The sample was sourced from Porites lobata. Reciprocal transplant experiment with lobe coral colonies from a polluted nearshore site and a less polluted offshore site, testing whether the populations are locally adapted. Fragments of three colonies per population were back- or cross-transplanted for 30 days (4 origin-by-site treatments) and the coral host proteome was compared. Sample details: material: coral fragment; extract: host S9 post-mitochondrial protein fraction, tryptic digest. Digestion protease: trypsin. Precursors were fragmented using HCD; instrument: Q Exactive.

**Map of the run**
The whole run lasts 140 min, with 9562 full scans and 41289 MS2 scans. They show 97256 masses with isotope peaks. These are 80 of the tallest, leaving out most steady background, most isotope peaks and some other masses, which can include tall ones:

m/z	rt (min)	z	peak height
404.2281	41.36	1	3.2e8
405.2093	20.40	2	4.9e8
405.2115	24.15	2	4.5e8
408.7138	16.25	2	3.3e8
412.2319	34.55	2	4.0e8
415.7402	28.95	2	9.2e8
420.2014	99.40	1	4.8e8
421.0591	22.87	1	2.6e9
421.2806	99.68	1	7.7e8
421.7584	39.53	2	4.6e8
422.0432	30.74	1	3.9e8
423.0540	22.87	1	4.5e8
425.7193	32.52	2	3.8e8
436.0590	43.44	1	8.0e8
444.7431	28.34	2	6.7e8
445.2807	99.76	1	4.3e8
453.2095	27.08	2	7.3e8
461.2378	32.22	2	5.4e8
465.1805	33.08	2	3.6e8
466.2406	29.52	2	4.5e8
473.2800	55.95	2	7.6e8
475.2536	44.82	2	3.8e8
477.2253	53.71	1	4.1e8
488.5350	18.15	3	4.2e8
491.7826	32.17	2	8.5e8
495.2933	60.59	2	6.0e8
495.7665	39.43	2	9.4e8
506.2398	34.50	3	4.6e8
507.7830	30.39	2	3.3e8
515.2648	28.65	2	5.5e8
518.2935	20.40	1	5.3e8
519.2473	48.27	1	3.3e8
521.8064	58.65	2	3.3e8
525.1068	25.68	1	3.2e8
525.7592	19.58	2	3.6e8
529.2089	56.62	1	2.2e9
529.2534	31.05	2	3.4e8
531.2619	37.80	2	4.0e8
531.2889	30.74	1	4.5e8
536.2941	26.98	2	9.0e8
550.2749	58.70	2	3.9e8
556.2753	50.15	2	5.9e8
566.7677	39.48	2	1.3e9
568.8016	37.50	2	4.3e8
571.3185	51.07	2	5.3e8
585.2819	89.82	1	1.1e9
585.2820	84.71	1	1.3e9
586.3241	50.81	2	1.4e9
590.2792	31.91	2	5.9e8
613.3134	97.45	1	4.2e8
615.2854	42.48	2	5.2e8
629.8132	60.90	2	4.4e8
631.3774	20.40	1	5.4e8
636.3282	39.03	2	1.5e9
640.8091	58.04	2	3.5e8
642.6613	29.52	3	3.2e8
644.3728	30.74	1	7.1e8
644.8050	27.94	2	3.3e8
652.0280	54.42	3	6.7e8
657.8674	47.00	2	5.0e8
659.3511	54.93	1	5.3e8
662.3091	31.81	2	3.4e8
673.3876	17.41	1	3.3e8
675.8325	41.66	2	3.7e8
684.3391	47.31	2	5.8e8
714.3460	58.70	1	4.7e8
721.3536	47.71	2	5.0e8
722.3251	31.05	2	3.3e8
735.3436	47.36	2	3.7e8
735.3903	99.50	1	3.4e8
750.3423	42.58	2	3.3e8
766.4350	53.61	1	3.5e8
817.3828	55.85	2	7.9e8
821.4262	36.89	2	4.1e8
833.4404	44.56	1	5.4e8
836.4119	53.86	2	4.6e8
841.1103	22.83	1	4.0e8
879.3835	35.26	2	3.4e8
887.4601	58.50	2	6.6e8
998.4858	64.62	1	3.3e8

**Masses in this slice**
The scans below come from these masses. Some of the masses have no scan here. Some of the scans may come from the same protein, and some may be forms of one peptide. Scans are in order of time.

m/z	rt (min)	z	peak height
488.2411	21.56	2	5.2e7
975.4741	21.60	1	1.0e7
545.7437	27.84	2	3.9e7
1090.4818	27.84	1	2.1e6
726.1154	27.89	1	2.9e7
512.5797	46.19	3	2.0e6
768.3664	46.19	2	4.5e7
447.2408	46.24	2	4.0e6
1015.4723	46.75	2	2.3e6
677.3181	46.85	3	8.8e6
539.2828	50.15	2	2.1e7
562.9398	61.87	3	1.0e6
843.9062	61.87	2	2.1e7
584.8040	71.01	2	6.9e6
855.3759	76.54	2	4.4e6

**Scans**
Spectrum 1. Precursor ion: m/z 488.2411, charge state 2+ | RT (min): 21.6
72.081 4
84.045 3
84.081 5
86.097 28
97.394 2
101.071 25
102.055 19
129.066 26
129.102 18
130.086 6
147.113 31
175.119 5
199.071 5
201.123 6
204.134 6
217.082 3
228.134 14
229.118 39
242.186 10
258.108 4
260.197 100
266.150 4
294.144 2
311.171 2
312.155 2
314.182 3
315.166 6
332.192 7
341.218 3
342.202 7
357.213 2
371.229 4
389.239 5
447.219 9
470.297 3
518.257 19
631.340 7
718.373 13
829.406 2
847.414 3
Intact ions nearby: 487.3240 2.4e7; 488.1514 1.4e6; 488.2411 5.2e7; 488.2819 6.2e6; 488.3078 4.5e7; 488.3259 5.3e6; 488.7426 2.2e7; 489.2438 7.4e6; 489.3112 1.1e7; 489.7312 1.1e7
Annotated peaks: 84.045: immonium E-H2O, 84.081: immonium K-NH3, 86.097: immonium L/I, 101.071: a2, 102.055: immonium E, 129.066: b2, 129.102: y1-H2O, 130.086: y1-NH3, 147.113: y1, 199.071: internal-ES-H2O, 201.123: internal-SL, 204.134: y2, 217.082: internal-ES, 258.108: b3, 314.182: y3-H2O, 315.166: y3-NH3, 332.192: y3, 447.219: y4, 518.257: y5, 631.340: y6, 718.373: y7, 829.406: y8-H2O, 847.414: y8
Peptide: GAESLADQGK
Conf.: almost certain
Also possible: nothing close

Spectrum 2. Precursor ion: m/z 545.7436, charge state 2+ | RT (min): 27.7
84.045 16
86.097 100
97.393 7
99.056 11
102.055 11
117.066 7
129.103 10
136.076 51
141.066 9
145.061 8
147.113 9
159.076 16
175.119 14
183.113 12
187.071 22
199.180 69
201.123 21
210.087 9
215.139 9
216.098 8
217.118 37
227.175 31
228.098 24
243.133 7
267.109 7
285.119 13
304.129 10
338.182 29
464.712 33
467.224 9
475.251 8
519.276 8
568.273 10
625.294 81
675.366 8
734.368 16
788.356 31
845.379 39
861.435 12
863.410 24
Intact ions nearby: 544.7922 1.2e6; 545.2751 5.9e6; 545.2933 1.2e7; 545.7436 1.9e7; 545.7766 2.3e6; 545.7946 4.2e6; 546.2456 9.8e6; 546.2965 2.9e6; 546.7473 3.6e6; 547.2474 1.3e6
Annotated peaks: 84.045: immonium E-H2O, 102.055: immonium E, 117.066: a2, 136.076: immonium Y, 141.066: internal-TG-H2O, 145.061: b2, 159.076: internal-TG, 175.119: y1, 228.098: b3-H2O, 285.119: b4-H2O, 338.182: y2, 464.712: y8-H2O++, 467.224: y3, 568.273: y4, 625.294: y5, 788.356: y6, 845.379: y7
Peptide: GSTGYGTEYR
Conf.: almost certain
Also possible: nothing close

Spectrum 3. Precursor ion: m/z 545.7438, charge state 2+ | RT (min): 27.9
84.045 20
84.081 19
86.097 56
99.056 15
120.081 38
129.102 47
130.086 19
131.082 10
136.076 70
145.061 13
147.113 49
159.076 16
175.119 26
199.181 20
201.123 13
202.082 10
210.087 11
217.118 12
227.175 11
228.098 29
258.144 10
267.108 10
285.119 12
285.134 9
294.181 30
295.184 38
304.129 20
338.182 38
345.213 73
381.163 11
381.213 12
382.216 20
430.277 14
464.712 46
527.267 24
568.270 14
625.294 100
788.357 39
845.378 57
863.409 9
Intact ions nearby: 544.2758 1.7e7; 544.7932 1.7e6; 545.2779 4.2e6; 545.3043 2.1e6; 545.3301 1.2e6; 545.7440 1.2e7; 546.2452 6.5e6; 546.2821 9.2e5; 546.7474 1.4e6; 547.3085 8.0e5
Same precursor as scan 2 and at about the same time. Shared peaks include scan 2's b2, y1, y2, y4, y5, y6 and y7.
Annotated peaks: 84.045: immonium E-H2O, 131.082: internal-TG-CO, 136.076: immonium Y, 145.061: b2, 159.076: internal-TG, 175.119: y1, 228.098: b3-H2O, 285.119: b4-H2O, 338.182: y2, 464.712: y8-H2O++, 568.270: y4, 625.294: y5, 788.357: y6, 845.378: y7
Peptide: GSTGYGTEYR
Conf.: almost certain
Also possible: nothing close

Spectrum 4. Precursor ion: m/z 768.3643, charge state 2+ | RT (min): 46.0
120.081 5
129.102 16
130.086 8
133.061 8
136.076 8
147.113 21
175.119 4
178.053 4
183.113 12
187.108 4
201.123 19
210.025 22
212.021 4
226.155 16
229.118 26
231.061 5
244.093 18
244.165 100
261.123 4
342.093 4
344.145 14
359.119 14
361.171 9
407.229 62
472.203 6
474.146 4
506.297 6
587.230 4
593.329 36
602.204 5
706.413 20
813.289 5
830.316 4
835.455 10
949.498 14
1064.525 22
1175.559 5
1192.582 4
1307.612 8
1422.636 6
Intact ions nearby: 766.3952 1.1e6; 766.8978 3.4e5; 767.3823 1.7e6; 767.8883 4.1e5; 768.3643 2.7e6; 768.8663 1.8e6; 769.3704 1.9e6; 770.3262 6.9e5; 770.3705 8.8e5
Annotated peaks: 129.102: y1-H2O, 130.086: y1-NH3, 136.076: immonium Y, 147.113: y1, 187.108: internal-SV, 201.123: a2, 226.155: y2-H2O, 229.118: b2, 231.061: internal-DD, 244.093: internal-DQ, 244.165: y2, 261.123: internal-YP, 344.145: b3, 359.119: internal-DDQ, 407.229: y3, 472.203: b4, 474.146: internal-DDQD, 506.297: y4, 587.230: b5, 593.329: y5, 706.413: y6, 813.289: b7-NH3, 830.316: b7, 835.455: y7, 949.498: y8, 1064.525: y9, 1175.559: y10-NH3, 1192.582: y10, 1307.612: y11, 1422.636: y12
Peptide: LDDQDNEISVYPK
Conf.: almost certain
Also possible: nothing close

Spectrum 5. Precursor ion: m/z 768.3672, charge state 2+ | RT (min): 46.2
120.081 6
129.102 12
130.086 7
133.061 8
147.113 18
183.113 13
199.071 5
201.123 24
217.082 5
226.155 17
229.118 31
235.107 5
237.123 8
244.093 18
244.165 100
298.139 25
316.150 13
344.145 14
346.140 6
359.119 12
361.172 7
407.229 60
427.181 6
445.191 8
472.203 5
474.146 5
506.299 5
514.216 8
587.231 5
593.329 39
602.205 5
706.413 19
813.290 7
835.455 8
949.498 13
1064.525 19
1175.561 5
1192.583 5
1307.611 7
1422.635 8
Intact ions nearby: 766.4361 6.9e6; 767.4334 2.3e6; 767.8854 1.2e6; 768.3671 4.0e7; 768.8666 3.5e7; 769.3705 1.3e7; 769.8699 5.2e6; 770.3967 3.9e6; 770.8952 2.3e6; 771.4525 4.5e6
The same precursor as scan 4 and at about the same time. The peaks in common include scan 4's y5, y6, y7, y8, y9, y10, y11 and y12.
Annotated peaks: 129.102: y1-H2O, 130.086: y1-NH3, 147.113: y1, 201.123: a2, 226.155: y2-H2O, 229.118: b2, 244.093: internal-DQ, 244.165: y2, 316.150: a3, 344.145: b3, 359.119: internal-DDQ, 407.229: y3, 472.203: b4, 474.146: internal-DDQD, 506.299: y4, 587.231: b5, 593.329: y5, 706.413: y6, 813.290: b7-NH3, 835.455: y7, 949.498: y8, 1064.525: y9, 1175.561: y10-NH3, 1192.583: y10, 1307.611: y11, 1422.635: y12
Peptide: LDDQDNEISVYPK
Conf.: almost certain
Also possible: nothing close

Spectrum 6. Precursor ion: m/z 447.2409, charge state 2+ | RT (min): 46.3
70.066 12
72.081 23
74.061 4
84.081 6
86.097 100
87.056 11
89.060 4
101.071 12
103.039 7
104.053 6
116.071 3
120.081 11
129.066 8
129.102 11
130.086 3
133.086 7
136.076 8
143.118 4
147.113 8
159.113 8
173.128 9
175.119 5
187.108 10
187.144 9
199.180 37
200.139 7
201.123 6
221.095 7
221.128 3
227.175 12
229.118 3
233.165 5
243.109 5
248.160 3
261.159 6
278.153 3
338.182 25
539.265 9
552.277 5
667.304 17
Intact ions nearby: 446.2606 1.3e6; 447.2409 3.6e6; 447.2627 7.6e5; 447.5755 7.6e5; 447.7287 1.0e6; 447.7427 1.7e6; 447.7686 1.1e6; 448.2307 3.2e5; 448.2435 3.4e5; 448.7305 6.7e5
Annotated peaks: 72.081: immonium V, 86.097: immonium L/I, 136.076: immonium Y, 175.119: y1, 199.180: a2, 201.123: internal-LD-CO, 227.175: b2, 229.118: internal-LD, 338.182: y2, 552.277: y4, 667.304: y5
Peptide: LLDVDYR
Conf.: highly likely
Also possible: nothing close

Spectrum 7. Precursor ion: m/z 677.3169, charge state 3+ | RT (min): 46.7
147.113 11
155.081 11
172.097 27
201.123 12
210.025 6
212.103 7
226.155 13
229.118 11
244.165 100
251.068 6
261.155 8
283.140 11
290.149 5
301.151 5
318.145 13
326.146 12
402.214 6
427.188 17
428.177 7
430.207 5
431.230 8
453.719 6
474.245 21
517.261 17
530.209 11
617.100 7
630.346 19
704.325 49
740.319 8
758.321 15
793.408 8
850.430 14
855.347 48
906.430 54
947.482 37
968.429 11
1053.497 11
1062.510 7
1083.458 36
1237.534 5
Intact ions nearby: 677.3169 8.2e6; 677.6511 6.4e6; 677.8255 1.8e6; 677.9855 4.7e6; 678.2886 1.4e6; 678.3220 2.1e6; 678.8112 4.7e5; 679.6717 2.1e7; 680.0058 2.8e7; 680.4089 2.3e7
Annotated peaks: none made
Peptide: no peptide assigned

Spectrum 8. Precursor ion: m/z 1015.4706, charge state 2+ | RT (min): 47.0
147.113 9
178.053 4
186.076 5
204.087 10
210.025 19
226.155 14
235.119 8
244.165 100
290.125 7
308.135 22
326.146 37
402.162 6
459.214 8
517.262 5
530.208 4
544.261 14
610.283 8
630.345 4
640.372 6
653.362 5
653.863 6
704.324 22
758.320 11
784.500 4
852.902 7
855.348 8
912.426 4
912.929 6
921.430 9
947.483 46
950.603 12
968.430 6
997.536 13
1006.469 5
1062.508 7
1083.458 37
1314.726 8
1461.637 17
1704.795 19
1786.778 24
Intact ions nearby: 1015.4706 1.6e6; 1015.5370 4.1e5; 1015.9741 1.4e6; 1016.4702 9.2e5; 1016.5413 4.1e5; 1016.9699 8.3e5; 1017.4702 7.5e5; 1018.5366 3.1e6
Annotated peaks: none made
Peptide: no confident match

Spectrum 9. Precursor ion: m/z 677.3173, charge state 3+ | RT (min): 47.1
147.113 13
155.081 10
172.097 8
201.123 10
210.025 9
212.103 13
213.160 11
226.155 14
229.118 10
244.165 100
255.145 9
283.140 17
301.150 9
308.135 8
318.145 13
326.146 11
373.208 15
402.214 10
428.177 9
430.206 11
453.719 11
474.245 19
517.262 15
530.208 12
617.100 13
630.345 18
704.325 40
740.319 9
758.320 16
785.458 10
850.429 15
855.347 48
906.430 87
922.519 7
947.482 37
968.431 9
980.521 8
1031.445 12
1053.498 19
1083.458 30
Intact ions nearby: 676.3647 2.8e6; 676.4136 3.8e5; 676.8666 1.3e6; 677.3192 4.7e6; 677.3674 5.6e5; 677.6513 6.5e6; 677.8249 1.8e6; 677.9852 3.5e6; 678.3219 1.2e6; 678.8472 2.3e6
Annotated peaks: none made
Peptide: unknown

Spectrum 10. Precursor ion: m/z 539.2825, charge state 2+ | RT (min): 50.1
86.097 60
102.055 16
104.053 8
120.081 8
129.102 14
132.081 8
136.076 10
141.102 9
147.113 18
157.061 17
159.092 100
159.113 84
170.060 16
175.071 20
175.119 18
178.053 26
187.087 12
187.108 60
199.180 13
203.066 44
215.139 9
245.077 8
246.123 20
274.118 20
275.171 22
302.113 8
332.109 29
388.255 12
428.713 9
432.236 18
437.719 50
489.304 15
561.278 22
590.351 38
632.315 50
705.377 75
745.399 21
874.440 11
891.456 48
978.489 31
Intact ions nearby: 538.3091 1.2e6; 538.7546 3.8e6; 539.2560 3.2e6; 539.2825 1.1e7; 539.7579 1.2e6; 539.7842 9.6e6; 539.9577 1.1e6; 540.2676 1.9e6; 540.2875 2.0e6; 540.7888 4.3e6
Annotated peaks: 86.097: immonium L/I, 129.102: y1-H2O, 147.113: y1, 159.092: immonium W, 159.113: a2, 187.108: b2, 215.139: internal-TL, 246.123: internal-SW-CO, 274.118: internal-SW, 275.171: y3, 302.113: internal-WD, 388.255: y4, 437.719: y8-NH3++, 489.304: y5, 590.351: y6, 705.377: y7, 891.456: y8, 978.489: y9
Peptide: VSWDTTLGAK
Conf.: almost certain
Also possible: nothing close

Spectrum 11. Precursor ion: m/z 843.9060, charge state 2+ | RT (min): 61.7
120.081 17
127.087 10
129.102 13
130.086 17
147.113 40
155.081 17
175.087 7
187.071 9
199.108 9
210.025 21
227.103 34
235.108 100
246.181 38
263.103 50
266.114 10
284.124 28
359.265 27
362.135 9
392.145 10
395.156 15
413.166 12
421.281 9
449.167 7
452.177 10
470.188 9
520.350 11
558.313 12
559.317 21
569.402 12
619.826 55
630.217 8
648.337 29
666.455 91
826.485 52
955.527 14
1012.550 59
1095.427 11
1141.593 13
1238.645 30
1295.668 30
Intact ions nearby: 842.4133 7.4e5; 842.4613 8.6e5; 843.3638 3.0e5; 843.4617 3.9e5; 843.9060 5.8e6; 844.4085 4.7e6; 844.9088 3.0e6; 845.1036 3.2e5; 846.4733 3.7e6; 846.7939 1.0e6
Annotated peaks: 120.081: immonium F, 127.087: internal-GP-CO, 129.102: y1-H2O, 130.086: y1-NH3, 147.113: y1, 155.081: internal-GP, 187.071: internal-EG, 199.108: internal-PE-CO, 227.103: internal-PE, 235.108: a2, 246.181: y2, 263.103: b2, 266.114: internal-EGP-H2O, 284.124: internal-EGP, 359.265: y3, 392.145: b3, 413.166: internal-EGPE, 421.281: internal-PPLL, 449.167: b4, 520.350: internal-PPLLV, 569.402: y5, 619.826: y11++, 648.337: y12++, 666.455: y6, 826.485: y7, 955.527: y8, 1012.550: y9, 1141.593: y10, 1238.645: y11, 1295.668: y12
Peptide: DFEGPEGEC[Carbamidomethyl]PPLLVK
Conf.: almost certain
Also possible: nothing close

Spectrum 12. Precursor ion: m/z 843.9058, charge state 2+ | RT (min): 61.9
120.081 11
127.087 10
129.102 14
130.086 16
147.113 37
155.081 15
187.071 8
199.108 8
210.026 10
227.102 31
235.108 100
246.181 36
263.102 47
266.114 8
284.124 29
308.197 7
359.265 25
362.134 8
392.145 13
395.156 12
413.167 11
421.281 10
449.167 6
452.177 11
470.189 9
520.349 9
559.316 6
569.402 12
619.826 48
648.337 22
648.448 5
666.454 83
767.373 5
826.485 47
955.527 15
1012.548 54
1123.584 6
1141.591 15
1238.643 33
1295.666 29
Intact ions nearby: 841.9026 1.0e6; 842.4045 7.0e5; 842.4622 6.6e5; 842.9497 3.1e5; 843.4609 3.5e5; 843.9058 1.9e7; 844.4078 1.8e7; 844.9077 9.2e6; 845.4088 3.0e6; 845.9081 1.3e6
The same precursor as scan 11 and at about the same time. The peaks in common include that scan's y7, y8, y9, y10, y11, y11++, y12 and y12++.
Annotated peaks: 120.081: immonium F, 127.087: internal-GP-CO, 129.102: y1-H2O, 130.086: y1-NH3, 147.113: y1, 155.081: internal-GP, 187.071: internal-EG, 199.108: internal-PE-CO, 227.102: internal-PE, 235.108: a2, 246.181: y2, 263.102: b2, 266.114: internal-EGP-H2O, 284.124: internal-EGP, 308.197: internal-PPL, 359.265: y3, 392.145: b3, 413.167: internal-EGPE, 421.281: internal-PPLL, 449.167: b4, 520.349: internal-PPLLV, 569.402: y5, 619.826: y11++, 648.337: y12++, 666.454: y6, 826.485: y7, 955.527: y8, 1012.548: y9, 1123.584: y10-H2O, 1141.591: y10, 1238.643: y11, 1295.666: y12
Peptide: DFEGPEGEC[Carbamidomethyl]PPLLVK
Conf.: almost certain
Also possible: nothing close

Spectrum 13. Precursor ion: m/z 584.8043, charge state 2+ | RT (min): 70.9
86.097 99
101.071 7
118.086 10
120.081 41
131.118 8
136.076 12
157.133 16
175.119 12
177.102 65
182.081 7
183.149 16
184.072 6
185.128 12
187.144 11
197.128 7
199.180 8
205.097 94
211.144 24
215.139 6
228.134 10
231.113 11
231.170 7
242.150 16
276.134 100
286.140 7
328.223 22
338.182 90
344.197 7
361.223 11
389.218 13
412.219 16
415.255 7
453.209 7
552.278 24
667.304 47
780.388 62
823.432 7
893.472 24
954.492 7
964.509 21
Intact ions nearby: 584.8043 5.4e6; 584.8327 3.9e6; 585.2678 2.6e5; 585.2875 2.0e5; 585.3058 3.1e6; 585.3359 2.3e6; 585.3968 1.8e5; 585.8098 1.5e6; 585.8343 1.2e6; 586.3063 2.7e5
Compared with scan 6, the neutral mass is about 275.13 Da heavier. Shared peaks include that scan's y1, y2, y4 and y5.
Annotated peaks: 86.097: immonium L/I, 120.081: immonium F, 136.076: immonium Y, 157.133: internal-AL-CO, 175.119: y1, 177.102: a2, 185.128: internal-AL, 205.097: b2, 276.134: b3, 338.182: y2, 361.223: a4, 389.218: b4, 453.209: y3, 552.278: y4, 667.304: y5, 780.388: y6, 893.472: y7, 964.509: y8
Peptide: GFALLDVDYR
Conf.: almost certain
Also possible: nothing close

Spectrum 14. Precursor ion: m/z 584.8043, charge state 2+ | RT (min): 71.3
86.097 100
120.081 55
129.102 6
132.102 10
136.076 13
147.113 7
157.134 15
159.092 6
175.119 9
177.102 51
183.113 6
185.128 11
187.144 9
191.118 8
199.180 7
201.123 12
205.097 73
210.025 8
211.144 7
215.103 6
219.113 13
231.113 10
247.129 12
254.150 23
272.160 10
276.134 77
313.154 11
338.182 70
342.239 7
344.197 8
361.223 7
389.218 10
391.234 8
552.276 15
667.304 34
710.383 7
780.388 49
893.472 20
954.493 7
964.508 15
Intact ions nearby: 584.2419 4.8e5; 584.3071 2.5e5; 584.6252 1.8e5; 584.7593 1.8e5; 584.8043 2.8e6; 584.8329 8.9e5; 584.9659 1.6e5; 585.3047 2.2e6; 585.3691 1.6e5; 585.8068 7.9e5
Same precursor as scan 13 and at about the same time. Shared peaks include that scan's b4, y1, y2, y4, y5, y6, y7 and y8.
Annotated peaks: 86.097: immonium L/I, 120.081: immonium F, 136.076: immonium Y, 157.134: internal-AL-CO, 175.119: y1, 177.102: a2, 185.128: internal-AL, 191.118: internal-FA-CO, 205.097: b2, 215.103: internal-DV, 219.113: internal-FA, 276.134: b3, 338.182: y2, 361.223: a4, 389.218: b4, 552.276: y4, 667.304: y5, 780.388: y6, 893.472: y7, 964.508: y8
Peptide: GFALLDVDYR
Conf.: almost certain
Also possible: nothing close

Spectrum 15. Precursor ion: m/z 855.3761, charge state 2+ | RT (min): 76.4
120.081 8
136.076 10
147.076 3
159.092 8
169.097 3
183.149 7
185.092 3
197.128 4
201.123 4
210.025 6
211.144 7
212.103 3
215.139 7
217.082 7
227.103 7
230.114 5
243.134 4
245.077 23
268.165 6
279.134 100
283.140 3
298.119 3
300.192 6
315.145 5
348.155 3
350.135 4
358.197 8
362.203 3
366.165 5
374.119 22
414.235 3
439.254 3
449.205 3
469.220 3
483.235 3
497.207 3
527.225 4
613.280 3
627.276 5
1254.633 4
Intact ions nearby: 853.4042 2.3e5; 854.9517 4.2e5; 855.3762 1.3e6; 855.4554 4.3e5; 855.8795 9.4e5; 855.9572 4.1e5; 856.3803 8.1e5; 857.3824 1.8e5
Annotated peaks: 120.081: immonium F, 136.076: immonium Y, 159.092: immonium W, 169.097: internal-PA, 185.092: internal-SP, 212.103: internal-GGP, 215.139: internal-EI-CO, 217.082: a2, 243.134: internal-EI, 245.077: b2, 279.134: y2, 283.140: internal-GGPA, 315.145: internal-WQ, 348.155: y3-H2O, 366.165: y3, 374.119: b3, 483.235: internal-PAWQ, 627.276: y6
Peptide: DEEIGGPAWQFGGSPY
Conf.: more likely than not
Also possible: nothing close

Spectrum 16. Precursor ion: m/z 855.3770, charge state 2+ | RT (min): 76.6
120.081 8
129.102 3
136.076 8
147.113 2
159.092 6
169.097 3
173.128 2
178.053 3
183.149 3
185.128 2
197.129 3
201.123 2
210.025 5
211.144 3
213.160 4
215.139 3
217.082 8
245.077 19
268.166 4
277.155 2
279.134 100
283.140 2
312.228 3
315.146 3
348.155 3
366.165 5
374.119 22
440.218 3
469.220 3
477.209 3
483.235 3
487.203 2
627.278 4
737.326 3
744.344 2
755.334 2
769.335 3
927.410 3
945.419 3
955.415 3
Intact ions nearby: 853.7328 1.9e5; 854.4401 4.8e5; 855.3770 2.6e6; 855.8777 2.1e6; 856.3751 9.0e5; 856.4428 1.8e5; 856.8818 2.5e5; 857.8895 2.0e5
Annotated peaks: 120.081: immonium F, 136.076: immonium Y, 159.092: immonium W, 169.097: internal-PA, 217.082: a2, 245.077: b2, 279.134: y2, 283.140: internal-GGPA, 315.146: internal-WQ, 348.155: y3-H2O, 366.165: y3, 374.119: b3, 483.235: internal-PAWQ, 487.203: b4, 627.278: y6, 737.326: y7-H2O, 755.334: y7, 769.335: b8, 955.415: b9
Peptide: DEEIGGPAWQFGGSPY
Conf.: almost certain
Also possible: nothing close

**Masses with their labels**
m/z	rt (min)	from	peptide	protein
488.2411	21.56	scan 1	GAESLADQGK	Peptidase S9 prolyl oligopeptidase catalytic domain-containing protein (A0ABN8NVU3)
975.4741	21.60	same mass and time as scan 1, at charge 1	GAESLADQGK	Peptidase S9 prolyl oligopeptidase catalytic domain-containing protein (A0ABN8NVU3)
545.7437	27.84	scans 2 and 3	GSTGYGTEYR	Peptidase S9 prolyl oligopeptidase catalytic domain-containing protein (A0ABN8NVU3)
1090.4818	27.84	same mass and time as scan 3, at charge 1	GSTGYGTEYR	Peptidase S9 prolyl oligopeptidase catalytic domain-containing protein (A0ABN8NVU3)
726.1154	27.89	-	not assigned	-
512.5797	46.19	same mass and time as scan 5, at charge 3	LDDQDNEISVYPK	Peptidase S9 prolyl oligopeptidase catalytic domain-containing protein (A0ABN8NVU3)
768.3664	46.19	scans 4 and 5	LDDQDNEISVYPK	Peptidase S9 prolyl oligopeptidase catalytic domain-containing protein (A0ABN8NVU3)
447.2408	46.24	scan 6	LLDVDYR	Peptidase S9 prolyl oligopeptidase catalytic domain-containing protein (A0ABN8NVU3)
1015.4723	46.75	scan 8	not assigned	-
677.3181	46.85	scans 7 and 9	not assigned	-
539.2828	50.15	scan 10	VSWDTTLGAK	Peptidase S9 prolyl oligopeptidase catalytic domain-containing protein (A0ABN8NVU3)
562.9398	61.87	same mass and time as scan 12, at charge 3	DFEGPEGEC[Carbamidomethyl]PPLLVK	Peptidase S9 prolyl oligopeptidase catalytic domain-containing protein (A0ABN8NVU3)
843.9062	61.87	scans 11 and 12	DFEGPEGEC[Carbamidomethyl]PPLLVK	Peptidase S9 prolyl oligopeptidase catalytic domain-containing protein (A0ABN8NVU3)
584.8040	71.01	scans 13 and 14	GFALLDVDYR	Peptidase S9 prolyl oligopeptidase catalytic domain-containing protein (A0ABN8NVU3)
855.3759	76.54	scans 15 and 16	DEEIGGPAWQFGGSPY	Peptidase S9 prolyl oligopeptidase catalytic domain-containing protein (A0ABN8NVU3)

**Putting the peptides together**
- Scans 1, 2, 3, 4, 5, 6, 10, 11, 12, 13, 14 and 16: 8 peptides of Peptidase S9 prolyl oligopeptidase catalytic domain-containing protein (PLOB_00029391, A0ABN8NVU3). These scans cover residues 261-289, 388-397, 409-423, 447-466 and 484-493 of its 662 residues. Scan 15 may belong here too.